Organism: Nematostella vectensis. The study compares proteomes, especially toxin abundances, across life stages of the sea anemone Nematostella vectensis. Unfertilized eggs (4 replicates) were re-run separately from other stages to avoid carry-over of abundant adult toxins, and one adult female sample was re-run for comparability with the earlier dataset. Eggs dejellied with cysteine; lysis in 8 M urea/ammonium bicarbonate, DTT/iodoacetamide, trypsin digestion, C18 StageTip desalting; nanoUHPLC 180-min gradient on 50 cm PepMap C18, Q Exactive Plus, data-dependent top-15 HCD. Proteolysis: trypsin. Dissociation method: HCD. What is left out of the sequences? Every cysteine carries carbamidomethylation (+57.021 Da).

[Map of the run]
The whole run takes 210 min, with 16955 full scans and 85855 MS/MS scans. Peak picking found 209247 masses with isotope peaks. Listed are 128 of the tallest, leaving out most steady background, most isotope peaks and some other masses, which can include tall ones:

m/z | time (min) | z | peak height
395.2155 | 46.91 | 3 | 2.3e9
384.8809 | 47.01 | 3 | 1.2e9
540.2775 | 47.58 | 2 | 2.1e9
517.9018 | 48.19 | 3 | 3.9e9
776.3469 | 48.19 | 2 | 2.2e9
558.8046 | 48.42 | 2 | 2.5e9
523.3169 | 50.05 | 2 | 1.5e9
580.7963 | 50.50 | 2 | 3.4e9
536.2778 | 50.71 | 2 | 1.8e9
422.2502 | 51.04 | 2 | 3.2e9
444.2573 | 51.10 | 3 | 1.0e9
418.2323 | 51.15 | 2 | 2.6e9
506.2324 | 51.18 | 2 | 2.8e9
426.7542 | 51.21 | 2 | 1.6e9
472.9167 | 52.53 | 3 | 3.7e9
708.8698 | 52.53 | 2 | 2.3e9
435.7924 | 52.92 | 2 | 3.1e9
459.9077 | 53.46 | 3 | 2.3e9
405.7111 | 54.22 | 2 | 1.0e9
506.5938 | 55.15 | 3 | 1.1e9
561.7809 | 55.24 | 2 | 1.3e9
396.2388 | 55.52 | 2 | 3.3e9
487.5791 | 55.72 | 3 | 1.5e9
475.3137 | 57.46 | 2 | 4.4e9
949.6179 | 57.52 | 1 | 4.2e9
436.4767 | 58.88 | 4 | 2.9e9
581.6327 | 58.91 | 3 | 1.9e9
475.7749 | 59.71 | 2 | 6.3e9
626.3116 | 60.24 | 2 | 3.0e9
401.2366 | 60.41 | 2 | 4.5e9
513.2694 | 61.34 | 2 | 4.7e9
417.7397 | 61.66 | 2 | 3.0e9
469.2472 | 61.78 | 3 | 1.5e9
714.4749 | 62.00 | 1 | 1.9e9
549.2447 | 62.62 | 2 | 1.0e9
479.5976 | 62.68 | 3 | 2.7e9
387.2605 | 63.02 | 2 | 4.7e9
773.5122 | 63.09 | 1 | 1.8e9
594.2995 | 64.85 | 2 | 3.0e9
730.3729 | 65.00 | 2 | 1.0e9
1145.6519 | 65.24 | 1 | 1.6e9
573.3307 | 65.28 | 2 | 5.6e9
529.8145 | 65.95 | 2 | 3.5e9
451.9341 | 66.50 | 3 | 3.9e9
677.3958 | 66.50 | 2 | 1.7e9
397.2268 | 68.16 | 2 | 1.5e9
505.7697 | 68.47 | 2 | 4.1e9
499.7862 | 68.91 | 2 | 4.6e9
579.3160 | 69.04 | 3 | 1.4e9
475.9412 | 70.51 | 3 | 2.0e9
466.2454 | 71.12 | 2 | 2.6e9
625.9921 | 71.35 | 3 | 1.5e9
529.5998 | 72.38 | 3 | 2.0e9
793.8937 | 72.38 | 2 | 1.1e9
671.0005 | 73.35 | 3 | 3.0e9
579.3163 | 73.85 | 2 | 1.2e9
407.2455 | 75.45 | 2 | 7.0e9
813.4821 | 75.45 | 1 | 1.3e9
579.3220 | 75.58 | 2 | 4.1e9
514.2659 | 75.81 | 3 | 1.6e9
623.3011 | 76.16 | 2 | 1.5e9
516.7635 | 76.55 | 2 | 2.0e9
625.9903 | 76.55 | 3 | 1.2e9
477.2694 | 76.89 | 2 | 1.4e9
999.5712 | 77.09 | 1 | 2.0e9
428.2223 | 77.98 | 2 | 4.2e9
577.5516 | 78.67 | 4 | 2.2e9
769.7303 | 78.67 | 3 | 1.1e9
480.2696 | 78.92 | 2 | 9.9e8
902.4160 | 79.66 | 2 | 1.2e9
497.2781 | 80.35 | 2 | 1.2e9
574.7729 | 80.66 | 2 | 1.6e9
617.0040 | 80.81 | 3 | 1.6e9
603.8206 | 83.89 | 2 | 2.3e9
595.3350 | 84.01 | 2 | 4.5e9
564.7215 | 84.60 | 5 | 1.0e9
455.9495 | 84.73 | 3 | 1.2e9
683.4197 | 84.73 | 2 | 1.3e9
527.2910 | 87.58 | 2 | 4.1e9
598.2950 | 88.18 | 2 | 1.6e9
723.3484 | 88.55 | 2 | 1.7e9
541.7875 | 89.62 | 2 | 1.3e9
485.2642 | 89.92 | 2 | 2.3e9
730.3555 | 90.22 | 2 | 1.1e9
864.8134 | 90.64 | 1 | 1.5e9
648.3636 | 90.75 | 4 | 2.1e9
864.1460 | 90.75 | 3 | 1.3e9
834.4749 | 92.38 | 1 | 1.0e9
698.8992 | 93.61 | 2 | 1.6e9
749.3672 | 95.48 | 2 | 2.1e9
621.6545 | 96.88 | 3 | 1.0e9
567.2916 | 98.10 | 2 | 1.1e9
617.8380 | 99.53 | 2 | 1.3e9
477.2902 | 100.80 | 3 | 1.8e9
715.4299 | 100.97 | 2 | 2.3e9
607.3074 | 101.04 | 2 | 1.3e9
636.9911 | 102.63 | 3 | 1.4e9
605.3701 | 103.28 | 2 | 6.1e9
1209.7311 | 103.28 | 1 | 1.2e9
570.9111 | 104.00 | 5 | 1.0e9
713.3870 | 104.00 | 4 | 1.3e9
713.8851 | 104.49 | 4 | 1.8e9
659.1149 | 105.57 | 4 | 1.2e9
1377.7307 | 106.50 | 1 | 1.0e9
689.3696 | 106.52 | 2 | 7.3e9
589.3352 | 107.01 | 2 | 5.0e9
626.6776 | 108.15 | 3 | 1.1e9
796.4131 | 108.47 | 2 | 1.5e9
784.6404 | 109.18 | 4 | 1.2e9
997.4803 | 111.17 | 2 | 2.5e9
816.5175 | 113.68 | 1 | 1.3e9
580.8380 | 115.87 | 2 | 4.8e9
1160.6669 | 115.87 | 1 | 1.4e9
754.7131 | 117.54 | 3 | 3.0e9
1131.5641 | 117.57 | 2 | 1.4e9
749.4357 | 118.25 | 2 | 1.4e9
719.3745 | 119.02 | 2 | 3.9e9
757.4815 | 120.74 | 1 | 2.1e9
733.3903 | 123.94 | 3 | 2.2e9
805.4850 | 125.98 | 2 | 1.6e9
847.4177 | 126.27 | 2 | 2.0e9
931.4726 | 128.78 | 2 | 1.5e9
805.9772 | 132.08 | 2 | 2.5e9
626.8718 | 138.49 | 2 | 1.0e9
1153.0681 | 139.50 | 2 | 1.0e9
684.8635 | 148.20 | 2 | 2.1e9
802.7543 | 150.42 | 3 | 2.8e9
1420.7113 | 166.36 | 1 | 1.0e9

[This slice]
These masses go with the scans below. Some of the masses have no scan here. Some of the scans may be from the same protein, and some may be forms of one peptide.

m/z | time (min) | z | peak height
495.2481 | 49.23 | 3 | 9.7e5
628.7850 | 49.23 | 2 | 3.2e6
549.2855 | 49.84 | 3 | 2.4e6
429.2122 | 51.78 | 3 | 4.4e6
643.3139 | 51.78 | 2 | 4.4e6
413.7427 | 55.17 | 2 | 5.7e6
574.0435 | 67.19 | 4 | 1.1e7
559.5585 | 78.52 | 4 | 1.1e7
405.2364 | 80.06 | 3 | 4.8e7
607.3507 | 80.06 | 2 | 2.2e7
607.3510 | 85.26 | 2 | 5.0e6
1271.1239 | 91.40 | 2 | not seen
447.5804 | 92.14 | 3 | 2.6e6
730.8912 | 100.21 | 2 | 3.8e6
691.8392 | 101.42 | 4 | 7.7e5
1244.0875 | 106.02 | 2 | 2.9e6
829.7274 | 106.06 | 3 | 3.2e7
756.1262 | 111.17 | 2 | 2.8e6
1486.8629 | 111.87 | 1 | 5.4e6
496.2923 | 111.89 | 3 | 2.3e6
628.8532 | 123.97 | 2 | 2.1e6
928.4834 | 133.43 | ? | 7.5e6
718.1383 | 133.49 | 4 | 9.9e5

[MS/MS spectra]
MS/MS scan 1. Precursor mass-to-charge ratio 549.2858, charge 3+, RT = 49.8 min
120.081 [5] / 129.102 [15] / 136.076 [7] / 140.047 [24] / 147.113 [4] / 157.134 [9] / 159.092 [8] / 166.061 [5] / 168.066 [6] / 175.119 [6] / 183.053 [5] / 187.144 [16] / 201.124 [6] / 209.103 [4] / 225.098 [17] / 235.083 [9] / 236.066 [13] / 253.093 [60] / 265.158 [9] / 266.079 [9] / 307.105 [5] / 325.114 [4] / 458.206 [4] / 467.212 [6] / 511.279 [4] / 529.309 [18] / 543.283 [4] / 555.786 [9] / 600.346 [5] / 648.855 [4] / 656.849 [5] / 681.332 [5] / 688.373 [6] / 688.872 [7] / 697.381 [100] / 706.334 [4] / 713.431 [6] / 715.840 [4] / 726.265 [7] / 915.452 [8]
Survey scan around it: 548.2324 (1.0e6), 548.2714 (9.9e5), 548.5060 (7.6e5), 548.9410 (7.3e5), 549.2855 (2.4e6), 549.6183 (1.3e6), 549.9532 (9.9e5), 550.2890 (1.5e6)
Suggested sequence: DHPSRNPELAPGISR, 0.90
Fragment assignments: 175.12 [y1]; 529.31 [y5]; 265.16 [y5^2]; 600.35 [y6]; 713.43 [y7]; 648.86 [y12^2]; 697.38 [y13^2]; 253.09 [b2]; 467.21 [b8^2]; 688.37 [y13-18^2]; 688.87 [y13-17^2]; 235.08 [b2-18]; 458.21 [b8-18^2]; 225.10 [a2]; 543.28 [precursor-18^3]; 201.12 [internal IS]; 681.33 [internal PSRNPE]

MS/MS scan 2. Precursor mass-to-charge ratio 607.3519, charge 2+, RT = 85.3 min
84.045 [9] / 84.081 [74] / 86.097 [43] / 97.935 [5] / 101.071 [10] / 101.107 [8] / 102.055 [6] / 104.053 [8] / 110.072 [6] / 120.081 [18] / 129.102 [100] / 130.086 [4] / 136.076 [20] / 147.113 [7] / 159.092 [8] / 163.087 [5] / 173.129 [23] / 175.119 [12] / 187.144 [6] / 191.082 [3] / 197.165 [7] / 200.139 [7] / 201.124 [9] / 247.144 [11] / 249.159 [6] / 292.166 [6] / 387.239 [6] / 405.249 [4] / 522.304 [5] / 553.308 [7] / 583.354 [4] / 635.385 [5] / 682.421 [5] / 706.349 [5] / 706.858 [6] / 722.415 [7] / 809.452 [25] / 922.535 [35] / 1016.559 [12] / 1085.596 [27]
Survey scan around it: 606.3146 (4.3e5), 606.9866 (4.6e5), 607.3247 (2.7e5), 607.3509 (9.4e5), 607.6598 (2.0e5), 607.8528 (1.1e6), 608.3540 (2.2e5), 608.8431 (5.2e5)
Suggested sequence: KYLSSLFSLR, 0.99
Fragment assignments: 175.12 [y1]; 522.30 [y4]; 635.39 [y5]; 722.42 [y6]; 809.45 [y7]; 922.54 [y8]; 1085.60 [y9]; 292.17 [b2]; 405.25 [b3]; 387.24 [b3-18]; 101.11 [a1]; 84.08 [imm(K-17)]; 86.10 [imm(L/I)]; 120.08 [imm(F)]; 136.08 [imm(Y)]

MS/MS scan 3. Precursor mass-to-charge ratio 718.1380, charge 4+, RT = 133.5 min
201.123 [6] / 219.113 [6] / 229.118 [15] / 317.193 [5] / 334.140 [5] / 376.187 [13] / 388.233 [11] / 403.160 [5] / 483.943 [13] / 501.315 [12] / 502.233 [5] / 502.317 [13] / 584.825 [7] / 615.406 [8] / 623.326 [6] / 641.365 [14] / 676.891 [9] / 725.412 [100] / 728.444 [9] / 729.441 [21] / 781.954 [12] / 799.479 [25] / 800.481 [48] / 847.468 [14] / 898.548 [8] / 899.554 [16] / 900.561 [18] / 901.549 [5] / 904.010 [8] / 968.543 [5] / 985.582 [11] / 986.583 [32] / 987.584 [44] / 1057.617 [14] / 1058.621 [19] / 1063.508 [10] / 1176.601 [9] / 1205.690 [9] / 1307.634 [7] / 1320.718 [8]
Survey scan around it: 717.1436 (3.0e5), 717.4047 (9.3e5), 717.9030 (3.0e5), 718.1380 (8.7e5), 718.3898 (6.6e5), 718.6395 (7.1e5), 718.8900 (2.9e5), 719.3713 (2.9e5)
Suggested sequence: VKYSPDMLELMLPAISNLTLPPRDR, 0.90
Fragment assignments: 584.83 [y10^2]; 641.37 [y11^2]; 676.89 [y12^2]; 725.41 [y13^2]; 483.94 [y13^3]; 781.95 [y14^2]; 847.47 [y15^2]; 904.01 [y16^2]; 968.54 [y17^2]; 1063.51 [b9]; 1176.60 [b10]; 1307.63 [b11]; 623.33 [y5-17]

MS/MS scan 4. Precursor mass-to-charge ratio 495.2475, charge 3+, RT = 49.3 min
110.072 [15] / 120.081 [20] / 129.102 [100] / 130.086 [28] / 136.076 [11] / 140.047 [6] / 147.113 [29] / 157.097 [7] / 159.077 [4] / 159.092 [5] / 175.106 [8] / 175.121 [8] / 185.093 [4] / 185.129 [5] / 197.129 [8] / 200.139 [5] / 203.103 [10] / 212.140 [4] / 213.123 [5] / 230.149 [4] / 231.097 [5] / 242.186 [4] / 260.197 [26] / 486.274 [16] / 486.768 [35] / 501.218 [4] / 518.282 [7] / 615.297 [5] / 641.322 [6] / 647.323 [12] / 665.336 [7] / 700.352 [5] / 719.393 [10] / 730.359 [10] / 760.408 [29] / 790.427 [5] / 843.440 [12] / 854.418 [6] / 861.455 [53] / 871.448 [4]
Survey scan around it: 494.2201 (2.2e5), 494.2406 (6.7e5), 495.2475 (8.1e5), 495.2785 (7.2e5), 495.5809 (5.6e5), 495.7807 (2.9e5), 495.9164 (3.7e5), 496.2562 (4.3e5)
Suggested sequence: TTTENFASEEKVK, 0.90
Fragment assignments: 147.11 [y1]; 719.39 [y6]; 790.43 [y7]; 641.32 [y11^2]; 203.10 [b2]; 129.10 [y1-18]; 130.09 [y1-17]; 185.09 [b2-18]; 175.11 [a2]; 120.08 [imm(F)]
Probable second peptide in the scan: KTIEEELK (2+, m/z 495.28): 230.15 [b2]; 260.20 [y2]; 518.28 [y4]; 647.32 [y5]; 730.36 [b6]; 760.41 [y6]; 843.44 [b7]; 861.46 [y7]

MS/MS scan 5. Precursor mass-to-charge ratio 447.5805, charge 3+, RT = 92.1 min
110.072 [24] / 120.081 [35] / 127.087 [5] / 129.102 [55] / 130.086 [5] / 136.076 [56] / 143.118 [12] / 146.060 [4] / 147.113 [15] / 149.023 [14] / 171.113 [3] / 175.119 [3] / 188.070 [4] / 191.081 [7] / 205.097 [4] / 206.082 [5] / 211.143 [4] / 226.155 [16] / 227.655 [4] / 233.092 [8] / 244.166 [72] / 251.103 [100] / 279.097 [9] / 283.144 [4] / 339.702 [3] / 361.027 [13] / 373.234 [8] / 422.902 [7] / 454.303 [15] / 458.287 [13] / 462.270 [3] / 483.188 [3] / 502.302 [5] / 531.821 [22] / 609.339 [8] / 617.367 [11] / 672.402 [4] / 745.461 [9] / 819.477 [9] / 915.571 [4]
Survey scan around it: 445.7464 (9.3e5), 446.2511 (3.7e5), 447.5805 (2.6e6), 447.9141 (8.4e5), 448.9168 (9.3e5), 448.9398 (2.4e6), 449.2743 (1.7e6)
Suggested sequence: DYFGIKYPLPK, 0.99
Fragment assignments: 147.11 [y1]; 244.17 [y2]; 454.30 [y4]; 227.66 [y4^2]; 617.37 [y5]; 745.46 [y6]; 373.23 [y6^2]; 915.57 [y8]; 458.29 [y8^2]; 531.82 [y9^2]; 279.10 [b2]; 483.19 [b4]; 129.10 [y1-18]; 130.09 [y1-17]; 226.16 [y2-18]; 251.10 [a2]; 143.12 [internal GI-28]; 171.11 [internal GI]; 205.10 [internal FG]; 211.14 [internal PL]; 462.27 [internal GIKY]; 502.30 [internal IKYP]; 120.08 [imm(F)]; 136.08 [imm(Y)]

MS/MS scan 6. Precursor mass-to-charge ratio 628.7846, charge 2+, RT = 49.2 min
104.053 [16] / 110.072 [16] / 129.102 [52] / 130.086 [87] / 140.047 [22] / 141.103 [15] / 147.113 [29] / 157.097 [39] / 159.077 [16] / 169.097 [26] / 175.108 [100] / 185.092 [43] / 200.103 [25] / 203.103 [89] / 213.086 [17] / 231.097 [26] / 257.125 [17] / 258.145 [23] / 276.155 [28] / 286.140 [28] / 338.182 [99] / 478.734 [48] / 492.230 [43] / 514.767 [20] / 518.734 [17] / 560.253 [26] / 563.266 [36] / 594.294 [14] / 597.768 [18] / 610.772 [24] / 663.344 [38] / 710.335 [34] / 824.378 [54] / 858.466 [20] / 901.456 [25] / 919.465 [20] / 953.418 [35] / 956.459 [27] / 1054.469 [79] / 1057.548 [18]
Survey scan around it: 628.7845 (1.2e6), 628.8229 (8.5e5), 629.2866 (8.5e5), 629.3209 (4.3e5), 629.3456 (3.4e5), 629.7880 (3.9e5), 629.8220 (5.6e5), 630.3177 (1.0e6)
Against scan 4, this peptide measures about 227.17 Da lighter. Shared peaks include that scan's b2 and y1. Shifted by that mass: scan 4's y6 to 492.23 (y4 here), y7 to 563.27 (y5 here).
Suggested sequence: TTTENFASEEK, 0.99
Fragment assignments: 147.11 [y1]; 276.16 [y2]; 492.23 [y4]; 563.27 [y5]; 710.34 [y6]; 824.38 [y7]; 953.42 [y8]; 1054.47 [y9]; 203.10 [b2]; 129.10 [y1-18]; 130.09 [y1-17]; 258.15 [y2-18]; 518.73 [y9-18^2]; 185.09 [b2-18]; 286.14 [b3-18]; 175.11 [a2]; 159.08 [internal AS]; 213.09 [internal TE-18]; 231.10 [internal TE]

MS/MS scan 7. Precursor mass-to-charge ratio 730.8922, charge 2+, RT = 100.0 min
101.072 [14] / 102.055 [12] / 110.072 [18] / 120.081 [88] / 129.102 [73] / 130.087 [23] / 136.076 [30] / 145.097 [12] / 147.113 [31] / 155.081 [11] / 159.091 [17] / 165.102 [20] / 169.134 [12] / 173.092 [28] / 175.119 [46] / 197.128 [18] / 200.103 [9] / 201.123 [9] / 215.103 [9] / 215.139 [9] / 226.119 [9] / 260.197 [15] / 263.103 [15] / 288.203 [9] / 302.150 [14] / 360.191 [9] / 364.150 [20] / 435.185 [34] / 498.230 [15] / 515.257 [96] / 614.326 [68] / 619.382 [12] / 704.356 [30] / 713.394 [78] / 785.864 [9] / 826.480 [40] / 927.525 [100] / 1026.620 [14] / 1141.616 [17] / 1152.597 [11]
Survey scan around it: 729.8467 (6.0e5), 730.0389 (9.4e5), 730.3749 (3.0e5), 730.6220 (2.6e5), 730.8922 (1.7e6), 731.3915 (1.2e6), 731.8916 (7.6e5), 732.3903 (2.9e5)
Suggested sequence: ATFDVTLVVPQDR, 0.99
Fragment assignments: 175.12 [y1]; 515.26 [y4]; 614.33 [y5]; 713.39 [y6]; 826.48 [y7]; 927.53 [y8]; 1141.62 [y10]; 173.09 [b2]; 435.19 [b4]; 498.23 [y4-17]; 155.08 [b2-18]; 302.15 [b3-18]; 145.10 [a2]; 169.13 [internal VP-28]; 197.13 [internal VP]; 201.12 [internal VT]; 215.10 [internal DV]; 215.14 [internal TL]; 226.12 [internal PQ]; 263.10 [internal FD]; 364.15 [internal TFD]; 101.07 [imm(Q)]; 120.08 [imm(F)]

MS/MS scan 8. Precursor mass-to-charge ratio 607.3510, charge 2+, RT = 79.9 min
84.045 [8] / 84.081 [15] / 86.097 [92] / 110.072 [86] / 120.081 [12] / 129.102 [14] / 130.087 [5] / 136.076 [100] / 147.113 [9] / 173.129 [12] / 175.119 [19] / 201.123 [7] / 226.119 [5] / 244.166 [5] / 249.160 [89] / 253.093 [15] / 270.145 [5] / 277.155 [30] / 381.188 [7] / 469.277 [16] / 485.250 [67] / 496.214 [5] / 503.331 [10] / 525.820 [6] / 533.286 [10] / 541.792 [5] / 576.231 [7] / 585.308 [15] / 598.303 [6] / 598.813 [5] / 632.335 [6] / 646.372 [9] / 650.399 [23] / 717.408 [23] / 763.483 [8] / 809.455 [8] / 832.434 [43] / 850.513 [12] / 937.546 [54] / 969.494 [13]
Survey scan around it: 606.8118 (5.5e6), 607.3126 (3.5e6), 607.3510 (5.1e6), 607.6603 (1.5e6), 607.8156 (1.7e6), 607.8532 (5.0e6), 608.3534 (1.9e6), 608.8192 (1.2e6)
Suggested sequence: YLSSLFSLRK, 0.99
Fragment assignments: 147.11 [y1]; 503.33 [y4]; 650.40 [y5]; 763.48 [y6]; 850.51 [y7]; 937.55 [y8]; 469.28 [y8^2]; 525.82 [y9^2]; 277.16 [b2]; 129.10 [y1-18]; 130.09 [y1-17]; 249.16 [a2]; 173.13 [internal LS-28]; 201.12 [internal LS]; 84.08 [imm(K-17)]; 86.10 [imm(L/I)]; 120.08 [imm(F)]; 136.08 [imm(Y)]

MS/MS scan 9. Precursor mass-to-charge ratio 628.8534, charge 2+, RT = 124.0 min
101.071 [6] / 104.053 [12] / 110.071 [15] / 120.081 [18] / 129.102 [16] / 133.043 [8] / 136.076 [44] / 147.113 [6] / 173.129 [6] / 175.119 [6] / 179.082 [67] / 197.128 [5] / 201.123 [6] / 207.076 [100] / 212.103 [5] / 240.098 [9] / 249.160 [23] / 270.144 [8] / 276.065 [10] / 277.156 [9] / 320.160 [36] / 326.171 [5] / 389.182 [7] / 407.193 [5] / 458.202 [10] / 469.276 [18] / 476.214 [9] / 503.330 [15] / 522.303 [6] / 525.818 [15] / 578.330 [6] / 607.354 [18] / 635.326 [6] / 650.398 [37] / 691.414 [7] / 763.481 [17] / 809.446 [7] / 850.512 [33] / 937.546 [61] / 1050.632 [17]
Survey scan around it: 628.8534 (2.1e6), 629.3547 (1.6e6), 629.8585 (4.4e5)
Compared with scan 8, this peptide measures about 43.00 Da heavier. The peaks in common include scan 8's y1, y4, y5, y6, y7, y8, y8^2 and y9^2. Shifted by that mass: scan 8's b2 to 320.16.
Suggested sequence: (+43.01)-YLSSLFSLRK, 0.85
Fragment assignments: 147.11 [y1]; 503.33 [y4]; 650.40 [y5]; 763.48 [y6]; 850.51 [y7]; 937.55 [y8]; 469.28 [y8^2]; 1050.63 [y9]; 525.82 [y9^2]; 207.08 [b1]; 320.16 [b2]; 407.19 [b3]; 129.10 [y1-18]; 389.18 [b3-18]; 476.21 [b4-18]; 179.08 [a1]; 173.13 [internal LS-28]; 201.12 [internal LS]; 120.08 [imm(F)]; 136.08 [imm(Y)]

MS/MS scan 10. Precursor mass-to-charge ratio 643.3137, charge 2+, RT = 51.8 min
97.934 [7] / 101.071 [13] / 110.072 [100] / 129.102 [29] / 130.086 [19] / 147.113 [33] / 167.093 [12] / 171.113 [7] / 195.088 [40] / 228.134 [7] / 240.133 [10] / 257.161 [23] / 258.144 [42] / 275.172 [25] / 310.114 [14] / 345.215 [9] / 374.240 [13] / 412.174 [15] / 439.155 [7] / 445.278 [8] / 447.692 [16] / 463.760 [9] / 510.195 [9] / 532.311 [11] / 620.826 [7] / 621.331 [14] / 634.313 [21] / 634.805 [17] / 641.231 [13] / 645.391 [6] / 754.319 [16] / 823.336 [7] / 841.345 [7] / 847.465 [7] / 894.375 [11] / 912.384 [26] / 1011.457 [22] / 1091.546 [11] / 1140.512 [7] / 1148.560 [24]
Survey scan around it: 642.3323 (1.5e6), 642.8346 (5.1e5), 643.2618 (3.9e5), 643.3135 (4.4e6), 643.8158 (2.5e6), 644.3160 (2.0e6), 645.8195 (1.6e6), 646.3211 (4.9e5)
Suggested sequence: HGDEAMLSAVQK, 0.99
Fragment assignments: 147.11 [y1]; 275.17 [y2]; 374.24 [y3]; 445.28 [y4]; 532.31 [y5]; 645.39 [y6]; 847.47 [y8]; 1091.55 [y10]; 1148.56 [y11]; 195.09 [b2]; 310.11 [b3]; 439.16 [b4]; 510.20 [b5]; 641.23 [b6]; 754.32 [b7]; 841.35 [b8]; 912.38 [b9]; 1011.46 [b10]; 129.10 [y1-18]; 130.09 [y1-17]; 257.16 [y2-18]; 258.14 [y2-17]; 823.34 [b8-18]; 412.17 [b8-18^2]; 894.38 [b9-18]; 447.69 [b9-18^2]; 167.09 [a2]; 634.31 [precursor-18^2]; 634.81 [precursor-17^2]; 171.11 [internal AV]; 228.13 [internal VQ]; 101.07 [imm(Q)]; 110.07 [imm(H)]

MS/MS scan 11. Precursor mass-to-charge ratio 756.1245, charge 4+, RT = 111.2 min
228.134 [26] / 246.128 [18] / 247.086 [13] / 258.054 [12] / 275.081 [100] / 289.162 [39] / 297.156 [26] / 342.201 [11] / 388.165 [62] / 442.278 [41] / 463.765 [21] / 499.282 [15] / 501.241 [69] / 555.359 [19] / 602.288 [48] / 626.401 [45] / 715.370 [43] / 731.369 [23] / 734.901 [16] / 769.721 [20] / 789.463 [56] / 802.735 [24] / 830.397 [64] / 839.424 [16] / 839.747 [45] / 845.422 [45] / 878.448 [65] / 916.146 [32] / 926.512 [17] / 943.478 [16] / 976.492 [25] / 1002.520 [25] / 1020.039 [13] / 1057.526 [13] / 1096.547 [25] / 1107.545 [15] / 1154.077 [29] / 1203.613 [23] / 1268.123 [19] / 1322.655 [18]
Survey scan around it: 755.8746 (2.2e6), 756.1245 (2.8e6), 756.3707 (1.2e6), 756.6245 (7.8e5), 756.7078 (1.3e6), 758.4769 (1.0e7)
Suggested sequence: no peptide assigned

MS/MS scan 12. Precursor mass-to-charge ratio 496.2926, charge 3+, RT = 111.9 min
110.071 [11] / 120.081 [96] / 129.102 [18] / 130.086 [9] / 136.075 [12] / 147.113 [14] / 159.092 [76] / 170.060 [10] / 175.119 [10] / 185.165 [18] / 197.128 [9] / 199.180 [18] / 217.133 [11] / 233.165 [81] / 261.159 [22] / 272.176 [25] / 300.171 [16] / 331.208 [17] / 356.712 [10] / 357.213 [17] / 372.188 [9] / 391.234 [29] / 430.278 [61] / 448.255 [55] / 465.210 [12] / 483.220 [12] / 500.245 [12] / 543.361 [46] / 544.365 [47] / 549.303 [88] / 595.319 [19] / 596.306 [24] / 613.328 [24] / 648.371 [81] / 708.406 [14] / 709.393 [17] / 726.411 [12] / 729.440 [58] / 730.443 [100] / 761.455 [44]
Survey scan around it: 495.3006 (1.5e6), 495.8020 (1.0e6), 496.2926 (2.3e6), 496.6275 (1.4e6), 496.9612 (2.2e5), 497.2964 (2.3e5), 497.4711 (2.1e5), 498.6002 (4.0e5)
Suggested sequence: QLNSGLLLVTGPFK, 0.99
Fragment assignments: 147.11 [y1]; 391.23 [y3]; 448.26 [y4]; 549.30 [y5]; 648.37 [y6]; 761.46 [y7]; 500.25 [b5]; 613.33 [b6]; 726.41 [b7]; 129.10 [y1-18]; 130.09 [y1-17]; 483.22 [b5-17]; 595.32 [b6-18]; 596.31 [b6-17]; 708.41 [b7-18]; 709.39 [b7-17]; 372.19 [internal LNSG]; 120.08 [imm(F)]
Probable second peptide in the scan: FLWIVVGR (2+, m/z 495.30): 175.12 [y1]; 261.16 [b2]; 331.21 [y3]; 430.28 [y4]; 543.36 [y5]; 729.44 [y6]

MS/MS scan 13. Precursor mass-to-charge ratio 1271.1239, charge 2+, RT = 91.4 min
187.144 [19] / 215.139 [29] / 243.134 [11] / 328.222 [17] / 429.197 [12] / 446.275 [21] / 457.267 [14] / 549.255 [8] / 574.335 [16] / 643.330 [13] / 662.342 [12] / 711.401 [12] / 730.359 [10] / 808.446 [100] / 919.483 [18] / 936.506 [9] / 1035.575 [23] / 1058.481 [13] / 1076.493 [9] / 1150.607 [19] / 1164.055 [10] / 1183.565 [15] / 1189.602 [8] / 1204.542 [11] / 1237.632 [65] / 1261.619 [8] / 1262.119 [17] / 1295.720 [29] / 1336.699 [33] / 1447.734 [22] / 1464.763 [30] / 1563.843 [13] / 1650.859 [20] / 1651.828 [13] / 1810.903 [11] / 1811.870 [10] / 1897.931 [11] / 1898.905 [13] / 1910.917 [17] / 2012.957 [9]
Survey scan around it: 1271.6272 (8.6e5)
Suggested sequence: TLLEADSCSVQVSDVQPHQWIK picked at isotope +1, 0.99
Fragment assignments: 446.28 [y3]; 574.34 [y4]; 711.40 [y5]; 808.45 [y6]; 936.51 [y7]; 1035.58 [y8]; 1150.61 [y9]; 1237.63 [y10]; 1336.70 [y11]; 1464.76 [y12]; 1563.84 [y13]; 1650.86 [y14]; 1810.90 [y15]; 1897.93 [y16]; 2012.96 [y17]; 215.14 [b2]; 328.22 [b3]; 457.27 [b4]; 643.33 [b6]; 730.36 [b7]; 1076.49 [b10]; 1204.54 [b11]; 919.48 [y7-17]; 1447.73 [y12-17]; 1058.48 [b10-18]; 1811.87 [b17-18]; 187.14 [a2]; 1261.62 [precursor-18^2]; 1262.12 [precursor-17^2]; 243.13 [internal LE]; 429.20 [internal LEAD]; 549.26 [internal PHQW]; 662.34 [internal PHQWI]

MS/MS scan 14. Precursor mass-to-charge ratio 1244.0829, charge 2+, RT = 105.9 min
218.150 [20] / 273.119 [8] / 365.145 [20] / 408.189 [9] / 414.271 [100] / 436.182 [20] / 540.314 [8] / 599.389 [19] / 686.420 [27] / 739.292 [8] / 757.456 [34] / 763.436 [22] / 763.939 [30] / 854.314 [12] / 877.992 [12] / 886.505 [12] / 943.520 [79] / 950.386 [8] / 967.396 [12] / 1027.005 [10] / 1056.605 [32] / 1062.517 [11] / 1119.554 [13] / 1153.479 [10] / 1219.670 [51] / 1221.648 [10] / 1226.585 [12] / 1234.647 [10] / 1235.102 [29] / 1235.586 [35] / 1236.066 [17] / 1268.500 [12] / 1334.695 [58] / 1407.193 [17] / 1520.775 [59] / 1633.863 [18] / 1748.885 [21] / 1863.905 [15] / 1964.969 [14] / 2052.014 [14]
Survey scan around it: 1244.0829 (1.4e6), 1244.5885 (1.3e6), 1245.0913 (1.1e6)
Suggested sequence: YSNASTDDLWDYLGEASGKPVAK, 0.99
Fragment assignments: 218.15 [y2]; 414.27 [y4]; 599.39 [y6]; 686.42 [y7]; 757.46 [y8]; 886.51 [y9]; 943.52 [y10]; 1056.61 [y11]; 1219.67 [y12]; 1334.70 [y13]; 1520.78 [y14]; 1633.86 [y15]; 1748.89 [y16]; 1863.91 [y17]; 1964.97 [y18]; 365.15 [b3]; 436.18 [b4]; 739.29 [b7]; 854.31 [b8]; 967.40 [b9]; 1153.48 [b10]; 1268.50 [b11]; 408.19 [a4]; 273.12 [internal SNA]

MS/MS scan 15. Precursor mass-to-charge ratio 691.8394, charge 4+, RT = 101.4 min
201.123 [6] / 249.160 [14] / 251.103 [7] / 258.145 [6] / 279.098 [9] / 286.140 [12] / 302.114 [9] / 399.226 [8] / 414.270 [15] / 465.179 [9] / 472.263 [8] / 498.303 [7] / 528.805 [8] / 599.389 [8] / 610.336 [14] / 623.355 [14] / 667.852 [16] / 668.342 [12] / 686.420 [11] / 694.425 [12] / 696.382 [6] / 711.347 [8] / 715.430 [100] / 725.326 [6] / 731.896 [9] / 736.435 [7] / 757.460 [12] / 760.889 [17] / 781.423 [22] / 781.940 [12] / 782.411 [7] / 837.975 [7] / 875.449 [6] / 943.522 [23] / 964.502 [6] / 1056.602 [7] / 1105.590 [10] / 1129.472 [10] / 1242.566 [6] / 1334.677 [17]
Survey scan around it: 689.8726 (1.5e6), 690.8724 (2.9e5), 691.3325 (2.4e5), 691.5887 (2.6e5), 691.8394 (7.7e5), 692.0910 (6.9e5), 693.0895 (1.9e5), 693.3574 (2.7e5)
Suggested sequence: FKYSNASTDDLWDYLGEASGKPVAK picked at isotope +2, 0.90
Fragment assignments: 414.27 [y4]; 599.39 [y6]; 686.42 [y7]; 757.46 [y8]; 943.52 [y10]; 472.26 [y10^2]; 1056.60 [y11]; 528.81 [y11^2]; 610.34 [y12^2]; 1334.68 [y13]; 667.85 [y13^2]; 760.89 [y14^2]; 711.35 [b6]; 1129.47 [b10]; 1242.57 [b11]; 201.12 [y2-17]; 465.18 [internal WDY]

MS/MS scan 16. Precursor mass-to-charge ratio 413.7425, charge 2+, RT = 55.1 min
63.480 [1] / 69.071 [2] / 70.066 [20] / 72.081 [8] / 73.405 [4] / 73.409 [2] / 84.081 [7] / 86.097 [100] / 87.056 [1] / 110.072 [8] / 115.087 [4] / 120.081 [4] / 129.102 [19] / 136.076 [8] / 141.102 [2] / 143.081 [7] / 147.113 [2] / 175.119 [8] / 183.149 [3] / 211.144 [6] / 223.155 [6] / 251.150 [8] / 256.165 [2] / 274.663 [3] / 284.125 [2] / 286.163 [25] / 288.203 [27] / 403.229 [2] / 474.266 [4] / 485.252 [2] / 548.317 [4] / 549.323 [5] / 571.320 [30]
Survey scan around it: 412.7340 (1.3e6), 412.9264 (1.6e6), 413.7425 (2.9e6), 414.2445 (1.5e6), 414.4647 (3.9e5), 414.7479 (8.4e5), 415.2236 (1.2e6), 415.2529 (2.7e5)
Suggested sequence: AAIPADLR, 0.99
Fragment assignments: 175.12 [y1]; 288.20 [y2]; 403.23 [y3]; 474.27 [y4]; 571.32 [y5]; 286.16 [y5^2]; 143.08 [b2]; 256.17 [b3]; 115.09 [a2]; 183.15 [internal IP-28]; 211.14 [internal IP]; 284.13 [internal PAD]; 70.07 [imm(P)]; 86.10 [imm(L/I)]

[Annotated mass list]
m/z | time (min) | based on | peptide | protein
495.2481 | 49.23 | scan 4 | TTTENFASEEKVK | Aminopeptidase (A7RUV9)
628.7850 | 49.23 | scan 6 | TTTENFASEEK | Aminopeptidase (A7RUV9)
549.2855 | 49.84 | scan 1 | DHPSRNPELAPGISR | Large ribosomal subunit protein eL6 (A7S4S4)
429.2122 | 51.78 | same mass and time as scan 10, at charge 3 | HGDEAMLSAVQK | Aminopeptidase (A7RUV9)
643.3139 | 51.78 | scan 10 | HGDEAMLSAVQK | Aminopeptidase (A7RUV9)
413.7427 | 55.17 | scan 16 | AAIPADLR | Aminopeptidase (A7RUV9)
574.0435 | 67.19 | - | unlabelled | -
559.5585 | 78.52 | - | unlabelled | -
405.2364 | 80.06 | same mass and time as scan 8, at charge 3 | YLSSLFSLRK | Large ribosomal subunit protein eL6 (A7S4S4)
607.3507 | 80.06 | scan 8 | YLSSLFSLRK | Large ribosomal subunit protein eL6 (A7S4S4)
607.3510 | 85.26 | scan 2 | KYLSSLFSLR | Large ribosomal subunit protein eL6 (A7S4S4)
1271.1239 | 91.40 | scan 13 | TLLEADSCSVQVSDVQPHQWIK picked at isotope +1 | Aminopeptidase (A7RUV9)
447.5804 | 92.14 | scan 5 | DYFGIKYPLPK | Aminopeptidase (A7RUV9)
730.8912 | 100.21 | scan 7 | ATFDVTLVVPQDR | Aminopeptidase (A7RUV9)
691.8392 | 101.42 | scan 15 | FKYSNASTDDLWDYLGEASGKPVAK picked at isotope +2 | Aminopeptidase (A7RUV9)
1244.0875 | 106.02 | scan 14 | YSNASTDDLWDYLGEASGKPVAK | Aminopeptidase (A7RUV9)
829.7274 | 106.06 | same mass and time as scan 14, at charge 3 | YSNASTDDLWDYLGEASGKPVAK | Aminopeptidase (A7RUV9)
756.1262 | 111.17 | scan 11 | unlabelled | -
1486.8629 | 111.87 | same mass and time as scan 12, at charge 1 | QLNSGLLLVTGPFK | Large ribosomal subunit protein eL6 (A7S4S4)
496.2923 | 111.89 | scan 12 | QLNSGLLLVTGPFK | Large ribosomal subunit protein eL6 (A7S4S4)
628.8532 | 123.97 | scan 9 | (+43.01)-YLSSLFSLRK | Large ribosomal subunit protein eL6 (A7S4S4)
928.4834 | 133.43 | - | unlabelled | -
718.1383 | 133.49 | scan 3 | VKYSPDMLELMLPAISNLTLPPRDR | Aminopeptidase (A7RUV9)

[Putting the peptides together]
- Scans 1, 2, 8, 9 and 12: 4 peptides of Large ribosomal subunit protein eL6 (NEMVEDRAFT_v1g236919, A7S4S4). These scans cover residues 7-21, 123-136 and 225-235 of its 244 residues.
- Scans 3, 4, 5, 6, 7, 10, 13, 14, 15 and 16: 10 peptides of Aminopeptidase (NEMVEDRAFT_v1g240852, A7RUV9). These scans cover residues 153-165, 249-259, 420-444, 510-531, 542-566, 688-695, 705-716 and 804-816 of its 864 residues.